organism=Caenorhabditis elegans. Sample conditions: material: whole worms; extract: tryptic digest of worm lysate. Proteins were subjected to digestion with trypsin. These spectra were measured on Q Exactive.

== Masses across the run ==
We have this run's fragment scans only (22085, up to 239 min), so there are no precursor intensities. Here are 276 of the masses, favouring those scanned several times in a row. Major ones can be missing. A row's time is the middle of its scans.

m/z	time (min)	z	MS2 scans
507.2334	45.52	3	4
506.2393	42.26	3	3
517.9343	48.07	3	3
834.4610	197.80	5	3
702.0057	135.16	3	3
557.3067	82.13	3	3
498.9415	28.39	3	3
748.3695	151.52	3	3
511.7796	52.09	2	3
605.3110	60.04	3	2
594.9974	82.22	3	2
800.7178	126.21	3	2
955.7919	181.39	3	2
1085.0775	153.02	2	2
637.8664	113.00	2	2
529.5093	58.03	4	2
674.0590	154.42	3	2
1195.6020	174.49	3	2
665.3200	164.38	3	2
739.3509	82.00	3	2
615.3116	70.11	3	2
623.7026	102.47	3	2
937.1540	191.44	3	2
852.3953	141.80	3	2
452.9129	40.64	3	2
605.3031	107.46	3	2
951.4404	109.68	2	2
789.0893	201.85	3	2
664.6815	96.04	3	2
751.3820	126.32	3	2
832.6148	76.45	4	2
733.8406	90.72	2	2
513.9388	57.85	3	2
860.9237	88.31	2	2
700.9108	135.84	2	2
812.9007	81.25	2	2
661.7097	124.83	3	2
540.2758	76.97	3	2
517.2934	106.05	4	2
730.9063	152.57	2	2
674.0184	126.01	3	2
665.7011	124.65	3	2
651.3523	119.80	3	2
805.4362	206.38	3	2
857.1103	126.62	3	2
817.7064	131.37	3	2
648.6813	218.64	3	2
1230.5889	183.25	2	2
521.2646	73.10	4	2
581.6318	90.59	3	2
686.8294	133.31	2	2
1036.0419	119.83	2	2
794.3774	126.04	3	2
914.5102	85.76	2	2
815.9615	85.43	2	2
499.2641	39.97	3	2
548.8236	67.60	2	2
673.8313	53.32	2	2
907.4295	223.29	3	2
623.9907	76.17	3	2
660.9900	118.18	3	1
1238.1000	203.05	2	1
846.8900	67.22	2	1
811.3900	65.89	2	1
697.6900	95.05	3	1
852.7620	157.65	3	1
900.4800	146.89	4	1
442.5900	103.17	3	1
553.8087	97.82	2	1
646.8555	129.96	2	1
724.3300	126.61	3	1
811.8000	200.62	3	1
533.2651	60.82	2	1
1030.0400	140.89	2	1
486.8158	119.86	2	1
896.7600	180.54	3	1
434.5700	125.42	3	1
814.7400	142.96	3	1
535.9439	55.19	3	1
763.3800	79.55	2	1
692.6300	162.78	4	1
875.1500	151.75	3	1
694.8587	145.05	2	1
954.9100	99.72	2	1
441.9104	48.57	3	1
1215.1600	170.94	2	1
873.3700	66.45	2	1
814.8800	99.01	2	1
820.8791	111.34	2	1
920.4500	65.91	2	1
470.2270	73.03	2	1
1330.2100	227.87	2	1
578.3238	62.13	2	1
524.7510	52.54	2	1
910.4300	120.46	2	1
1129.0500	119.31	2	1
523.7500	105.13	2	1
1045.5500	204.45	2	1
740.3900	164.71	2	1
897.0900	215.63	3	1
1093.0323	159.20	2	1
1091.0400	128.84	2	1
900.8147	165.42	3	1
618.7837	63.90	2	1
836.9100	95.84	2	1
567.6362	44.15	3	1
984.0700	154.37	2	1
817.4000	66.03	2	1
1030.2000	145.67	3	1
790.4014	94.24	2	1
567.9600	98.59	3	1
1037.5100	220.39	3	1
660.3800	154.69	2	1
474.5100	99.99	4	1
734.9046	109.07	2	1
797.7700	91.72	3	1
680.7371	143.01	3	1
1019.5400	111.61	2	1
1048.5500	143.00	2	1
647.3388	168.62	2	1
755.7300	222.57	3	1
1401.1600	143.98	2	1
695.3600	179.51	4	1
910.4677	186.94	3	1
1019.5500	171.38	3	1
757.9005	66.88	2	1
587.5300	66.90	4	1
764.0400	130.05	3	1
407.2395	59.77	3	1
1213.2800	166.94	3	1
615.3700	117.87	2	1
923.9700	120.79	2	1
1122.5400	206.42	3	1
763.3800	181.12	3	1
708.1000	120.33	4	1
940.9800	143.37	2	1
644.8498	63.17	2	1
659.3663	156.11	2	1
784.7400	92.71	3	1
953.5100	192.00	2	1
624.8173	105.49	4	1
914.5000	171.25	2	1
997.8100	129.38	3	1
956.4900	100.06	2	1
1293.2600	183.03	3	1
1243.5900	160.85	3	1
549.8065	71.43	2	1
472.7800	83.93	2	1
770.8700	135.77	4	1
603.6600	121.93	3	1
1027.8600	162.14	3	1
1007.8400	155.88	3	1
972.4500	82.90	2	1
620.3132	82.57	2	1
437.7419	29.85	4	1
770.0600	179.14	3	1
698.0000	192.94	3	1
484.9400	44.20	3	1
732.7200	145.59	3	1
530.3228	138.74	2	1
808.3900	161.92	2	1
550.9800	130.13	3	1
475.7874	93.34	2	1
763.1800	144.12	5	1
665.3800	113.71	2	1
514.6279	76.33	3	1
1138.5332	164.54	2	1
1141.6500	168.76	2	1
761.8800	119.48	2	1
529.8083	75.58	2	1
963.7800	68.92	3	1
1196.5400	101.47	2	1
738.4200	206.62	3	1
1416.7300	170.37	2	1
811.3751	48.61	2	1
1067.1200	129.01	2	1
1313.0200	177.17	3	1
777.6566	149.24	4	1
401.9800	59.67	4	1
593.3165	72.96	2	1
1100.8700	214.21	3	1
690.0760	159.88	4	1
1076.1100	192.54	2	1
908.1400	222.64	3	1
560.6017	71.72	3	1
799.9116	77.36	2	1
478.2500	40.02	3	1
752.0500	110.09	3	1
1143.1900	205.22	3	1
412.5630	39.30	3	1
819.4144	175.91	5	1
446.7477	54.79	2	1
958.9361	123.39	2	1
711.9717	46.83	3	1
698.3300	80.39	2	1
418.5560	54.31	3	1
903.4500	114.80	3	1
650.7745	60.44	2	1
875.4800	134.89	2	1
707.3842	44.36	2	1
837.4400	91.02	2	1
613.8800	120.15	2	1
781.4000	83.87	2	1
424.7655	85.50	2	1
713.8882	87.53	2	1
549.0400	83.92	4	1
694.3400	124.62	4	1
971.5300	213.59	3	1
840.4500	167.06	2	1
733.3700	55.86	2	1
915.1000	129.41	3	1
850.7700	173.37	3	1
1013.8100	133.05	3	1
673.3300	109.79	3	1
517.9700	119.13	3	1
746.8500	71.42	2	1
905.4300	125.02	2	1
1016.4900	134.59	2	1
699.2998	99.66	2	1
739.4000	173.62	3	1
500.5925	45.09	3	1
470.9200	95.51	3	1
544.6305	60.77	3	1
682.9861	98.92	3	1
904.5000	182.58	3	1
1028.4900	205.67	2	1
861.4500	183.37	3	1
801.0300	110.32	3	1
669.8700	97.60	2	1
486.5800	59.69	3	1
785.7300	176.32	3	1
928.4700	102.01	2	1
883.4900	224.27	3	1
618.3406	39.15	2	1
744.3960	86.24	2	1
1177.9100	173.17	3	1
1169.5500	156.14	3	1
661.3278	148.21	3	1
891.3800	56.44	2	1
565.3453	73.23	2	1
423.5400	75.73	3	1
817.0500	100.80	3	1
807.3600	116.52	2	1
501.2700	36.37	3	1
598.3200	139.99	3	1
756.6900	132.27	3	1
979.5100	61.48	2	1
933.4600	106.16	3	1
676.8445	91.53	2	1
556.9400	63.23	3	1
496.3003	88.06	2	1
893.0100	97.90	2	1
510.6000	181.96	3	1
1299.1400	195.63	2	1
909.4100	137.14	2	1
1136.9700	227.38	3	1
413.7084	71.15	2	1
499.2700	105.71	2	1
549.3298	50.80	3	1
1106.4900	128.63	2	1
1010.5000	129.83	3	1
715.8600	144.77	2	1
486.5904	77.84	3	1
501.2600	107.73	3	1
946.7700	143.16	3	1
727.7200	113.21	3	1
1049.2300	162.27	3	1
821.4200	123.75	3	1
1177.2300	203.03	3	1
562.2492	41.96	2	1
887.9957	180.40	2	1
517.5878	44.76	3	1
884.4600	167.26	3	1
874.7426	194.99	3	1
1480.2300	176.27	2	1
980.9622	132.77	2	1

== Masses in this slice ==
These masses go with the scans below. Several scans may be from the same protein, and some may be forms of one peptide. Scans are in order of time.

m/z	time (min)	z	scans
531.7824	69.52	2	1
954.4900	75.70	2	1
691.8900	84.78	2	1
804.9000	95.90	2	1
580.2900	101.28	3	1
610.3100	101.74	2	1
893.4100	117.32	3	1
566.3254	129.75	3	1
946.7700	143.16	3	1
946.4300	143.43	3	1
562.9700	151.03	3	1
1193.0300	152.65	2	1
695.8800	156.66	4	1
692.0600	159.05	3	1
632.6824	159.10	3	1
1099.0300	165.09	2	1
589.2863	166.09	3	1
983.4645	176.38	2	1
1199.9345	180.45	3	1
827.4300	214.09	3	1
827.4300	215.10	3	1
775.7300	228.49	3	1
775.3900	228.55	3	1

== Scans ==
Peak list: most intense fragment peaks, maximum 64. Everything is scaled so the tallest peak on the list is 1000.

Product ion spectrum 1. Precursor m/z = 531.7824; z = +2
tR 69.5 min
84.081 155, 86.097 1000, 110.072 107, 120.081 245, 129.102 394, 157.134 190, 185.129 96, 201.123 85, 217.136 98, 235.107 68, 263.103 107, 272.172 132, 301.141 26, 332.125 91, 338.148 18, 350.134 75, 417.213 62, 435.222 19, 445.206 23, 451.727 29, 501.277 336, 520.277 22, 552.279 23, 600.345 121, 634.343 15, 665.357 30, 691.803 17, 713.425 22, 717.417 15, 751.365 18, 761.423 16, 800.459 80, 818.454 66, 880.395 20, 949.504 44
Fragment annotation:
* 86.10 = imm(L/I)
* 501.28 = y5
* 120.08 = imm(F)
* 600.35 = y6
* 263.10 = b2
* 332.13 = b3-H2O
* 201.12 = internal SI
* 800.46 = y8
* 350.13 = b3
* 235.11 = a2
* 445.21 = b4-H2O
* 713.43 = y7
Top hit: FDSIVPTAGR
Est. probability: 0.90
Other possibilities: nothing close

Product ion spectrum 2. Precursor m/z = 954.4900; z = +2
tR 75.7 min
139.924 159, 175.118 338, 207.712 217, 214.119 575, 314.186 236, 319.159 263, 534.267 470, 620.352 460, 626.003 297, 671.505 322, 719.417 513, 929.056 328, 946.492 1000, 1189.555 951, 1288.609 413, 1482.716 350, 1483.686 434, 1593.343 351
Fragment annotation:
* 1189.56 = y11
* 214.12 = b2
* 719.42 = b7
* 534.27 = y4
* 620.35 = b6
* 1288.61 = y12
* 1482.72 = y14
* 175.12 = y1
Top hit: VNVLGHVQQGGSPTPFDR
Est. probability: 0.90
Other possibilities: nothing close

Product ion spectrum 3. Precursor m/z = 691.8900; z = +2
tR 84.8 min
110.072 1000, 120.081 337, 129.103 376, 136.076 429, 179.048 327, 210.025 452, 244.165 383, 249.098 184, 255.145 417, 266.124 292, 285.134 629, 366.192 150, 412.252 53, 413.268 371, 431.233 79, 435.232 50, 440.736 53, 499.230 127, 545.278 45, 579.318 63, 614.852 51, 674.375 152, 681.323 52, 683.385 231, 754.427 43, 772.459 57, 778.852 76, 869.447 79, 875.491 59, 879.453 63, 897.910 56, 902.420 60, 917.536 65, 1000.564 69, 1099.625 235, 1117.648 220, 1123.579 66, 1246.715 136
Fragment annotation:
* 110.07 = imm(H)
* 266.12 = b2
* 1117.65 = y10
* 249.10 = b2-NH3
* 431.23 = b8-H2O²⁺
* 1123.58 = b10
* 917.54 = y8
* 879.45 = b8
* 579.32 = b5
Top hit: HQSLLAQTMLIK
Est. probability: 0.90
Other possibilities: nothing close

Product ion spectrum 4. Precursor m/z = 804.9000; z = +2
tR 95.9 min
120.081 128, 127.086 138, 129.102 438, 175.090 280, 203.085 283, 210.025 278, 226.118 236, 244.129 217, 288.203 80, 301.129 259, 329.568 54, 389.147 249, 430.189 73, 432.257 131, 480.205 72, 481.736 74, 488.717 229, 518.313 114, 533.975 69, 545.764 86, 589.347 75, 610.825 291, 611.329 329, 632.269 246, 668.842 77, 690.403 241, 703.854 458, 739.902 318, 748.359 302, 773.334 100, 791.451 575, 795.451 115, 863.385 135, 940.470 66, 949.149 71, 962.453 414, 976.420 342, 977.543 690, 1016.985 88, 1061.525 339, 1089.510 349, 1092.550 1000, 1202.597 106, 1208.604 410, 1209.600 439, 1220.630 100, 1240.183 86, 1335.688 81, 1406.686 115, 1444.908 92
Fragment annotation:
* 1092.55 = y9
* 791.45 = y7
* 703.85 = y12²⁺
* 611.33 = y10²⁺ isotope
* 610.83 = y10²⁺
* 203.09 = b2
* 175.09 = a2
* 389.15 = b4
* 632.27 = b6
* 690.40 = y6
* 1406.69 = y12
* 518.31 = y4
* 1220.63 = y10
* 1335.69 = y11
* 288.20 = y2
* 589.35 = y5
Top hit: AMADKDWTTAVMLR
Est. probability: 0.99
Other possibilities: nothing close

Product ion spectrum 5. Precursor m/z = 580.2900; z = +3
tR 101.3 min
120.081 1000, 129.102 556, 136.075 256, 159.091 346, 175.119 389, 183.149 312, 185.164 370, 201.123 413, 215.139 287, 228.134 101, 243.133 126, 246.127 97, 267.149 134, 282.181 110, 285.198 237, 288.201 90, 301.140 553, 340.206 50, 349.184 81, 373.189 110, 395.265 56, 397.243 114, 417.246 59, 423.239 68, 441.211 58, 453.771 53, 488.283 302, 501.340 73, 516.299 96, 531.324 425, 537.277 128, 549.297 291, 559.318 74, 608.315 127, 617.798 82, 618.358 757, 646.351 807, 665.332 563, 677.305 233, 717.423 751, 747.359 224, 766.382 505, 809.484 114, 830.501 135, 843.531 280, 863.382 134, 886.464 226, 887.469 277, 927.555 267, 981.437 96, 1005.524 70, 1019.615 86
Fragment annotation:
* 120.08 = imm(F)
* 665.33 = y6
* 766.38 = y7
* 175.12 = y1
* 185.16 = a2
* 537.28 = y4
* 608.32 = y5
* 373.19 = b3
* 228.13 = internal IGG
* 617.80 = y13-H2O²⁺
* 423.24 = y3
Top hit: LVC[Carbamidomethyl]IGGDGSLTGANTFR as its M+1 isotope
Est. probability: 0.90
Other possibilities: nothing close

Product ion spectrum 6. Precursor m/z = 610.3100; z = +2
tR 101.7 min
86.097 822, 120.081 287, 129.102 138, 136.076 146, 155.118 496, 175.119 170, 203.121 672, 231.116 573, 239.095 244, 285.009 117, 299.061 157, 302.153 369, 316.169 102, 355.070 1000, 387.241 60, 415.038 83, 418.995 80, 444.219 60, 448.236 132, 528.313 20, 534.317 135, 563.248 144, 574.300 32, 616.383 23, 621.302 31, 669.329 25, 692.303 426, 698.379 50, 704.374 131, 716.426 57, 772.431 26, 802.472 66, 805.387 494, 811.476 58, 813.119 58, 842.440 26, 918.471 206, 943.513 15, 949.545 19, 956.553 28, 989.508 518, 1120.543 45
Fragment annotation:
* 86.10 = imm(L/I)
* 203.12 = a2
* 231.12 = b2
* 989.51 = y8
* 805.39 = y6
* 692.30 = y5
* 302.15 = b3
* 918.47 = y7
* 175.12 = y1
* 448.24 = y3
* 316.17 = internal MAL
* 1120.54 = y9
Top hit: VMALLEDC[Carbamidomethyl]IR
Est. probability: 0.99
Other possibilities: nothing close

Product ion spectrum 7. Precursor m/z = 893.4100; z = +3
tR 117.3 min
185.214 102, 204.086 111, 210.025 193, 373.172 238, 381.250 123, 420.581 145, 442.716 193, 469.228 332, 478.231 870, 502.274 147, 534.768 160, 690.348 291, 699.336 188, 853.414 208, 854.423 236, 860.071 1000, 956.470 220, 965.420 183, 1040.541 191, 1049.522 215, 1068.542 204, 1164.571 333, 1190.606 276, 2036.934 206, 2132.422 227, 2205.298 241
Fragment annotation:
* 478.23 = b9²⁺
* 469.23 = b9-H2O²⁺
* 690.35 = b13-H2O²⁺
* 1068.54 = b10
* 442.72 = b8²⁺
* 534.77 = b10²⁺
Top hit: HRSTVESSAILESVEEESADSHMF as its M+1 isotope
Est. probability: 0.60
Other possibilities: something else 0.40

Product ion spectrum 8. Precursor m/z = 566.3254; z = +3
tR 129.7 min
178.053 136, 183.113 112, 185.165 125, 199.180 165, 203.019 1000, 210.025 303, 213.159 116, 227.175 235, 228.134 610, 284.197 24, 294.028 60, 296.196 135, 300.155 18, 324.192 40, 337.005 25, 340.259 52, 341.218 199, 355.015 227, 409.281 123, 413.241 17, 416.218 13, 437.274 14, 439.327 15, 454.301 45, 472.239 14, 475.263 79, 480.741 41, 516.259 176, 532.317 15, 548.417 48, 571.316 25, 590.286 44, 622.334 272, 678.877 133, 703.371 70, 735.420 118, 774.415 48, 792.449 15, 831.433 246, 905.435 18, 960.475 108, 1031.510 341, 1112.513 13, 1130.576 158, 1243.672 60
Fragment annotation:
* 228.13 = b2
* 1031.51 = y10
* 622.33 = y12²⁺
* 831.43 = y8
* 227.18 = internal II
* 341.22 = b3
* 516.26 = y10²⁺
* 199.18 = internal II-CO
* 1130.58 = y11
* 678.88 = y13²⁺
* 185.17 = internal IV-CO
* 735.42 = y14²⁺
* 213.16 = internal IV
* 960.48 = y9
* 475.26 = y4
* 703.37 = y6
* 1243.67 = y12
* 340.26 = internal III
* 774.42 = y7
* 454.30 = b4
* 590.29 = y5
* 480.74 = y9²⁺
* 324.19 = b3-NH3
* 284.20 = internal IVA
* 300.16 = internal VAE
* 413.24 = internal IVAE
* 792.45 = y15²⁺
* 439.33 = internal IIIV
* 437.27 = b4-NH3
* 416.22 = y8²⁺
Top hit: LNIIIVAEGAIDRDGK
Est. probability: 0.99
Other possibilities: nothing close

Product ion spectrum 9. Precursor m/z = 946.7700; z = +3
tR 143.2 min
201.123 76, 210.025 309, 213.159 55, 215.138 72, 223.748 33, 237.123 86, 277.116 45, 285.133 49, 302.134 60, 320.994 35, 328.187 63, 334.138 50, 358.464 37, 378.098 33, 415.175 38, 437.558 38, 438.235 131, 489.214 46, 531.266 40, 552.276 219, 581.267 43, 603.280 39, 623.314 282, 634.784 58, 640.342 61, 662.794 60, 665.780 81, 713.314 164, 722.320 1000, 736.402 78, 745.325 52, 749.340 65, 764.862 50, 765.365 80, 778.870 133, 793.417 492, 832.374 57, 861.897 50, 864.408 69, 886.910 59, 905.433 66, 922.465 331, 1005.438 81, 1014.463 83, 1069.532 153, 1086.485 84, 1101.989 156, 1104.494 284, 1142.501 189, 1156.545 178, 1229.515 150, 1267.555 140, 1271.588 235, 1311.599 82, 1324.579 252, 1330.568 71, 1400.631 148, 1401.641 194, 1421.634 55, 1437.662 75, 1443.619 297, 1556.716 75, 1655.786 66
Fragment annotation:
* 793.42 = y8
* 922.47 = y9
* 1104.49 = b9
* 623.31 = y6
* 1324.58 = b11
* 1271.59 = y12
* 552.28 = y5
* 1401.64 = y13 isotope
* 1069.53 = y10
* 1400.63 = y13
* 1267.56 = b10
* 438.24 = y4
* 1086.49 = b9-H2O
* 736.40 = y7
* 201.12 = internal TV
* 1437.66 = b12
* 905.43 = y9-NH3
* 662.79 = b11²⁺
* 334.14 = internal FEG
* 489.21 = internal QC[Carbamidomethyl]TV
* 277.12 = internal FE
Top hit: MALYHQC[Carbamidomethyl]TVYGIEDSFEGLANGSFK as its M+1 isotope
Est. probability: 0.99
Other possibilities: nothing close

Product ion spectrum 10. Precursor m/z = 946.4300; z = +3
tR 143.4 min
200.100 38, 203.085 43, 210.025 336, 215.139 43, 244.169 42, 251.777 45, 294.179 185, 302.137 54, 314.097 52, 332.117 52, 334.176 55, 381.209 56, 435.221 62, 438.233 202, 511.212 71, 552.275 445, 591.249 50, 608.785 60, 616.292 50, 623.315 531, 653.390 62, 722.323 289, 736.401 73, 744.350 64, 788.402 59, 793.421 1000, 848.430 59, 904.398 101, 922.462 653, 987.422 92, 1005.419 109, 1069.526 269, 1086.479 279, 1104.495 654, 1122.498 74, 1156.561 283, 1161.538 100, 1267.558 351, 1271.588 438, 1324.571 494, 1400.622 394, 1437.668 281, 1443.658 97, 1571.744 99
Fragment annotation:
* 793.42 = y8
* 1104.50 = b9
* 922.46 = y9
* 623.32 = y6
* 1324.57 = b11
* 552.28 = y5
* 1271.59 = y12
* 1400.62 = y13
* 1267.56 = b10
* 1156.56 = y11
* 1437.67 = b12
* 1086.48 = b9-H2O
* 1069.53 = y10
* 438.23 = y4
* 294.18 = y2
* 1005.42 = b8
* 904.40 = b7
* 987.42 = b8-H2O
* 736.40 = y7
* 744.35 = b6
* 381.21 = y3
* 334.18 = internal YGI
* 616.29 = b5
* 203.09 = b2
Top hit: MALYHQC[Carbamidomethyl]TVYGIEDSFEGLANGSFK
Est. probability: 0.99
Other possibilities: nothing close

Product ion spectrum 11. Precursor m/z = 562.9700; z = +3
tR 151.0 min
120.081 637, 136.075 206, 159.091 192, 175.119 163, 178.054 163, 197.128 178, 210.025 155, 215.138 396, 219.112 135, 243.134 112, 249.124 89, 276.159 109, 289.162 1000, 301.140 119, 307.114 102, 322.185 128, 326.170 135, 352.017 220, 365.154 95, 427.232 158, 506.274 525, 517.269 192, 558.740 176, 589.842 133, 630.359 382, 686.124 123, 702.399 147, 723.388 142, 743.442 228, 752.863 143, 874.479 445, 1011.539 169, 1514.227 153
Fragment annotation:
* 289.16 = y2
* 120.08 = imm(F)
* 506.27 = y8²⁺
* 874.48 = y7
* 215.14 = a2
* 630.36 = y5
* 743.44 = y6
* 517.27 = y4
* 1011.54 = y8
* 175.12 = y1
* 326.17 = b3-H2O
* 219.11 = internal FA
* 322.19 = internal ALH
* 243.13 = b2
* 249.12 = internal TF
Top hit: ELTFALHMLLLDNR as its M+1 isotope
Est. probability: 0.99
Other possibilities: nothing close

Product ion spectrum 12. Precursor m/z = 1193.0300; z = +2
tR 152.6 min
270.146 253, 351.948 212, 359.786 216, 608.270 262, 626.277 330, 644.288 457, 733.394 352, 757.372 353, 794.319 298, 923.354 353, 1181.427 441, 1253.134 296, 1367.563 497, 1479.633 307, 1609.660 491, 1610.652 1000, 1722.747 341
Fragment annotation:
* 1610.65 = y14 isotope
* 1367.56 = y12
* 1609.66 = y14
* 644.29 = b7-H2O
* 1181.43 = y10
* 923.35 = y8
* 757.37 = b8-H2O
* 1722.75 = y15
* 794.32 = y7
* 270.15 = b3-H2O
Top hit: STVESSAILESVEEESADSHMF as its M+1 isotope
Est. probability: 0.90
Other possibilities: nothing close

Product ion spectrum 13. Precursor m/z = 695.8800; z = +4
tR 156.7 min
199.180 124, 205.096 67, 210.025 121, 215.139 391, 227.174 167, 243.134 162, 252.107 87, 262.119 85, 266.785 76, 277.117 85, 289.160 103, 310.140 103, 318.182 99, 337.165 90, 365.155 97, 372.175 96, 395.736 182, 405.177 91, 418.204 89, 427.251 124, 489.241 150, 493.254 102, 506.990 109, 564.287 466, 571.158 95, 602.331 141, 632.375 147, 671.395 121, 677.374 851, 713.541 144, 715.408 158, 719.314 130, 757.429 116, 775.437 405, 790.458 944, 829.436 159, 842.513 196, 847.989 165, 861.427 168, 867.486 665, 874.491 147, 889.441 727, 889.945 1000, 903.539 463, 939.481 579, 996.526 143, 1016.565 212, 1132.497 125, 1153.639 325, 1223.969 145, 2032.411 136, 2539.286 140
Fragment annotation:
* 889.95 = y16²⁺ isotope
* 790.46 = b7
* 677.37 = b6
* 889.44 = y16²⁺
* 564.29 = b5
* 903.54 = b8
* 215.14 = internal TI
* 1153.64 = y10
* 1016.57 = y9
* 395.74 = b7²⁺
* 227.17 = internal LL
* 715.41 = y6
* 489.24 = y4
* 632.38 = b12²⁺
* 602.33 = y5
* 199.18 = internal LL-CO
* 289.16 = y2
* 493.25 = b4
* 405.18 = internal GFEA
* 418.20 = y3
* 252.11 = b2
* 277.12 = internal FE
* 262.12 = internal GGF
* 205.10 = internal GF
Top hit: HNIQALLLVGGFEAYHSTIILAENR as its M+1 isotope
Est. probability: 0.99
Other possibilities: nothing close

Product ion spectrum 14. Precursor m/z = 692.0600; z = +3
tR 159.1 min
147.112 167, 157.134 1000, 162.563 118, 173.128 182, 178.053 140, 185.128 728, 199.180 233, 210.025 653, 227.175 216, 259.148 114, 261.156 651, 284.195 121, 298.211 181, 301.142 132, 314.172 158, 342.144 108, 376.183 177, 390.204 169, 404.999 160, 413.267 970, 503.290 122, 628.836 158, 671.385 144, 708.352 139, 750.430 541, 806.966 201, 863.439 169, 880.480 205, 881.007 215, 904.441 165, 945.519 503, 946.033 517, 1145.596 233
Fragment annotation:
* 157.13 = a2
* 185.13 = b2
* 261.16 = y2
* 750.43 = y13²⁺
* 199.18 = internal LL-CO
* 1145.60 = y10
* 227.18 = internal LL
* 806.97 = y14²⁺
* 376.18 = y3
* 390.20 = internal LEF
* 147.11 = y1
* 904.44 = y8
* 314.17 = b3
* 628.84 = y11-NH3²⁺
* 503.29 = internal LEFL
Top hit: ALEFLLIQLKENLTADNK as its M+1 isotope
Est. probability: 0.98
Other possibilities: nothing close

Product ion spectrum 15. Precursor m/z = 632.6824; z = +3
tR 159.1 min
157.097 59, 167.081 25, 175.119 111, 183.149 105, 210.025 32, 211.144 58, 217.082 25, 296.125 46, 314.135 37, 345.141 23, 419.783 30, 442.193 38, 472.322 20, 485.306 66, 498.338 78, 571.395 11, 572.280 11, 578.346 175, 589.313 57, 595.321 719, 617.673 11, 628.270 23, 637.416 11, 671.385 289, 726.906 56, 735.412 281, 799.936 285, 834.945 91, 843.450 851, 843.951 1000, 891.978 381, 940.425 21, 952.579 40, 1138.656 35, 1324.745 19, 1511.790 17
Fragment annotation:
* 843.95 = y13²⁺ isotope
* 843.45 = y13²⁺
* 891.98 = y14²⁺
* 671.39 = y10²⁺
* 799.94 = y12²⁺
* 735.41 = y11²⁺
* 578.35 = y9²⁺
* 175.12 = y1
* 183.15 = a2
* 834.95 = y13-NH3²⁺
* 498.34 = y4
* 485.31 = y8²⁺
* 211.14 = b2
* 726.91 = y11-NH3²⁺
* 296.13 = internal PSE-H2O
* 952.58 = y8-NH3
* 442.19 = internal PSEQ
* 314.14 = internal PSE
* 1138.66 = y9-NH3
* 419.78 = y7²⁺
* 217.08 = internal SE
* 628.27 = internal PSEQW
* 345.14 = internal SEQ
* 1324.75 = y10-NH3
* 637.42 = y5-NH3
Top hit: LPSEQWWMALRPLLR
Est. probability: 0.99
Other possibilities: nothing close

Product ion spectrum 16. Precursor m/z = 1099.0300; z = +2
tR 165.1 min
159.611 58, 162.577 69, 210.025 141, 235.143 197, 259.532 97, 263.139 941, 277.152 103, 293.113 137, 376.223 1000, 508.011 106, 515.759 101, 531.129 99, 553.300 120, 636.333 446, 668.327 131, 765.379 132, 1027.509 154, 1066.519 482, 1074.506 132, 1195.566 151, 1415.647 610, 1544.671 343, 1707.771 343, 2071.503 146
Fragment annotation:
* 376.22 = b3
* 263.14 = b2
* 1415.65 = y13
* 1066.52 = y10
* 636.33 = y6
* 1707.77 = y15
* 1544.67 = y14
* 235.14 = a2
* 1195.57 = y11
* 293.11 = internal YE
* 765.38 = y7
* 553.30 = internal YLIY
* 277.15 = internal YL
Top hit: VYLIYEGYEGMIEGGDFIK as its M+1 isotope
Est. probability: 0.99
Other possibilities: nothing close

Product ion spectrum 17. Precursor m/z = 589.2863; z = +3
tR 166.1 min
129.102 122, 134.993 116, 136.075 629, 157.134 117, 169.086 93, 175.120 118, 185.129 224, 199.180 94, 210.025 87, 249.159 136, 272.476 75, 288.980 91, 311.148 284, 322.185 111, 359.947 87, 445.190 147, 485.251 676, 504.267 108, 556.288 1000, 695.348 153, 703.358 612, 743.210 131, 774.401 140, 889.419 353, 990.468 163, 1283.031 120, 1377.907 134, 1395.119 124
Fragment annotation:
* 556.29 = y4
* 485.25 = y3
* 136.08 = imm(Y)
* 703.36 = y5
* 889.42 = y7
* 185.13 = b2
* 990.47 = y8
* 445.19 = internal VTED
* 774.40 = y6
* 175.12 = y1
* 157.13 = a2
* 322.19 = y2
Top hit: IAVTEDFTDAFAYFR
Est. probability: 0.99
Other possibilities: nothing close

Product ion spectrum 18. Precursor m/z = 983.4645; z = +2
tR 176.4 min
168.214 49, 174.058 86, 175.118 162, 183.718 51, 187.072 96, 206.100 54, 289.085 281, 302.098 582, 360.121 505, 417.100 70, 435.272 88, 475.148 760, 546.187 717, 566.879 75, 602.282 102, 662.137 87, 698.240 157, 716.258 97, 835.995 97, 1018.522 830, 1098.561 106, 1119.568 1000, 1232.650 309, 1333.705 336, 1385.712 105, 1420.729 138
Fragment annotation:
* 1119.57 = y9
* 1018.52 = y8
* 475.15 = b4
* 546.19 = b5
* 302.10 = internal DAD
* 360.12 = b3
* 1333.71 = y11
* 1232.65 = y10
* 289.09 = b2
* 175.12 = y1
* 1420.73 = y12
* 716.26 = b7-H2O
* 187.07 = internal DA
* 435.27 = y3
* 174.06 = b1
Top hit: [Acetyl]-MDADASTITPEELDFIR
Est. probability: 0.99
Other possibilities: nothing close

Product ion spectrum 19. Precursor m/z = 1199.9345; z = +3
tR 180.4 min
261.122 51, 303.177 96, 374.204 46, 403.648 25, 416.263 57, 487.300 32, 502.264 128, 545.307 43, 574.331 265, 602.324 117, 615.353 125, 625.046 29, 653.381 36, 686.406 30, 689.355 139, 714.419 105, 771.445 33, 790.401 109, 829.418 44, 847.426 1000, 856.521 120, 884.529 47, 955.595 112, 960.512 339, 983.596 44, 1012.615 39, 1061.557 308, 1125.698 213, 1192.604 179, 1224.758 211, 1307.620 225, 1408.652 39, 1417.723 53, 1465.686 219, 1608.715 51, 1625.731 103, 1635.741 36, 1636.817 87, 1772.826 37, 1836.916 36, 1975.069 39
Fragment annotation:
* 847.43 = y8
* 960.51 = y9
* 1061.56 = y10
* 574.33 = y5
* 1307.62 = y12
* 1465.69 = y14
* 1125.70 = b10
* 1224.76 = b11
* 1192.60 = y11
* 689.36 = y6
* 502.26 = internal PYIQ
* 615.35 = internal PYIQI
* 856.52 = b7
* 955.60 = b8
* 790.40 = y7
* 714.42 = internal PYIQIV
* 1625.73 = y15
* 303.18 = y2
* 416.26 = y3
* 261.12 = internal PY
* 1608.72 = y15-NH3
* 374.20 = internal IPY
* 829.42 = y8-H2O
* 1012.62 = b9
* 1408.65 = y13
* 487.30 = y4
Top hit: KIPYIQIVGLVGSIDNDFC[Carbamidomethyl]GTDMTIGTDSALQR
Est. probability: 0.99
Other possibilities: nothing close

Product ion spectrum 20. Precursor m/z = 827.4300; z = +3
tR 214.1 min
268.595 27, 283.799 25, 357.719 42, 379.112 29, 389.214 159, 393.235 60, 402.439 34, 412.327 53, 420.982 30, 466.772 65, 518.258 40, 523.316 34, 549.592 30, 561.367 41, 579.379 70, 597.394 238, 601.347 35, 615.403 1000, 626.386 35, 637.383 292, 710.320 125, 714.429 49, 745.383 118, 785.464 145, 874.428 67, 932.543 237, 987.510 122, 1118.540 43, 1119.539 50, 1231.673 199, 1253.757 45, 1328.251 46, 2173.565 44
Fragment annotation:
* 932.54 = b8
* 1231.67 = b11
* 389.21 = y3
* 785.46 = b7
* 987.51 = y8
* 745.38 = y6
* 874.43 = y7
* 466.77 = b8²⁺
* 393.24 = b7²⁺
* 1119.54 = y9 isotope
* 714.43 = b6
* 1118.54 = y9
* 357.72 = b6²⁺
* 518.26 = y4
* 601.35 = b5
* 523.32 = b9²⁺
Top hit: RSPFLLAFIADMMLENIENQK
Est. probability: 0.99
Other possibilities: nothing close

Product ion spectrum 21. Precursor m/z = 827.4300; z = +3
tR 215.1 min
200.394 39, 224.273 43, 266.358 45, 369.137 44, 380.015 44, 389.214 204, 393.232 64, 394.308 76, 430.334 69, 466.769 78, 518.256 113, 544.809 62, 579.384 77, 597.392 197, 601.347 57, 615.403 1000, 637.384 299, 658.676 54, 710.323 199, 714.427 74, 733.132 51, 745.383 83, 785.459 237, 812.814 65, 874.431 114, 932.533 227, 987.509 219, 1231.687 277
The same precursor as scan 20. The peaks in common include scan 20's b8, b8²⁺, b11, y3, y4, y6, y7 and y8.
Fragment annotation:
* 1231.69 = b11
* 785.46 = b7
* 932.53 = b8
* 987.51 = y8
* 389.21 = y3
* 874.43 = y7
* 518.26 = y4
* 745.38 = y6
* 466.77 = b8²⁺
* 714.43 = b6
* 393.23 = b7²⁺
* 601.35 = b5
Top hit: RSPFLLAFIADMMLENIENQK
Est. probability: 0.99
Other possibilities: nothing close

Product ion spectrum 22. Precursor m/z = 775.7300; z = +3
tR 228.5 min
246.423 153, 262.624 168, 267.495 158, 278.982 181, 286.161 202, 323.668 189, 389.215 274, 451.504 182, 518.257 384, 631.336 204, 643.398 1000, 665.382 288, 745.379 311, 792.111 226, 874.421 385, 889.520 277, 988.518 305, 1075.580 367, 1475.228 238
Fragment annotation:
* 874.42 = y7
* 518.26 = y4
* 1075.58 = b10
* 745.38 = y6
* 889.52 = b8
* 389.22 = y3
* 631.34 = y5
Top hit: SPFLLAFIADMMLENIENQK as its M+1 isotope
Est. probability: 0.90
Other possibilities: nothing close

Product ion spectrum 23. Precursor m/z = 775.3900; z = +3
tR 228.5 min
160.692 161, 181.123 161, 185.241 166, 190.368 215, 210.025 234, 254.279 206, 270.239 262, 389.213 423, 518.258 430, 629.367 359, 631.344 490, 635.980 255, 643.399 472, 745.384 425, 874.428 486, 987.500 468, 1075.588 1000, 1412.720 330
Against scan 20, the neutral mass is about 156.12 Da lighter. Shared peaks include scan 20's y3, y4, y6, y7 and y8.
Fragment annotation:
* 1075.59 = b10
* 631.34 = y5
* 874.43 = y7
* 987.50 = y8
* 518.26 = y4
* 745.38 = y6
* 389.21 = y3
* 629.37 = b6
Top hit: SPFLLAFIADMMLENIENQK
Est. probability: 0.90
Other possibilities: nothing close

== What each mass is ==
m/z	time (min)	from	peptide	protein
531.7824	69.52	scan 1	FDSIVPTAGR	pfk-1.1
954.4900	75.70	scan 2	VNVLGHVQQGGSPTPFDR	pfk-1.1
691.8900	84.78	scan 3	HQSLLAQTMLIK	fnta-1
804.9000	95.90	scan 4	AMADKDWTTAVMLR	pfk-1.1
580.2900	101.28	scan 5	LVC[Carbamidomethyl]IGGDGSLTGANTFR as its M+1 isotope	pfk-1.1
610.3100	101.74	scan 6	VMALLEDC[Carbamidomethyl]IR	fnta-1
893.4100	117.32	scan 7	HRSTVESSAILESVEEESADSHMF as its M+1 isotope (uncertain)	pfk-1.1, if the peptide is right
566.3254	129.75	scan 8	LNIIIVAEGAIDRDGK	pfk-1.1
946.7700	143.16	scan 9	MALYHQC[Carbamidomethyl]TVYGIEDSFEGLANGSFK as its M+1 isotope	pfk-1.1
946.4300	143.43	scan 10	MALYHQC[Carbamidomethyl]TVYGIEDSFEGLANGSFK	pfk-1.1
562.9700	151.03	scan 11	ELTFALHMLLLDNR as its M+1 isotope	fnta-1
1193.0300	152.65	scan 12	STVESSAILESVEEESADSHMF as its M+1 isotope	pfk-1.1
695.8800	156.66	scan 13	HNIQALLLVGGFEAYHSTIILAENR as its M+1 isotope	pfk-1.1
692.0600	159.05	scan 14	ALEFLLIQLKENLTADNK as its M+1 isotope	pfk-1.1
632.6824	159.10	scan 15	LPSEQWWMALRPLLR	pfk-1.1
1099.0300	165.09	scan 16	VYLIYEGYEGMIEGGDFIK as its M+1 isotope	pfk-1.1
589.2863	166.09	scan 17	IAVTEDFTDAFAYFR	fnta-1
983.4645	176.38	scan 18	[Acetyl]-MDADASTITPEELDFIR	pfk-1.1
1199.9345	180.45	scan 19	KIPYIQIVGLVGSIDNDFC[Carbamidomethyl]GTDMTIGTDSALQR	pfk-1.1
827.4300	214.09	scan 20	RSPFLLAFIADMMLENIENQK	fnta-1
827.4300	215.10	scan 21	RSPFLLAFIADMMLENIENQK	fnta-1
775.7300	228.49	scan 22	SPFLLAFIADMMLENIENQK as its M+1 isotope	fnta-1
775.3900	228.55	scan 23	SPFLLAFIADMMLENIENQK	fnta-1

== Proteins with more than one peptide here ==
- Scans 1, 2, 4, 5, 8, 9, 10, 12, 13, 14, 15, 16, 18 and 19: 13 peptides of ATP-dependent 6-phosphofructokinase 1 (pfk-1.1, Q9TZL8). These scans cover residues 1-17, 24-33, 78-96, 143-159, 182-214, 287-302, 391-404, 459-483, 523-547, 691-708, 718-735, 772-786 and 793-814 of its 814 residues. Scan 7 may belong here too.
- Scans 3, 6, 11, 17, 20, 21, 22 and 23: 6 peptides of Protein farnesyltransferase/geranylgeranyltransferase type-1 subunit alpha (fnta-1, O44501). These scans cover residues 36-50, 62-71, 168-181, 260-280 and 309-320 of its 328 residues.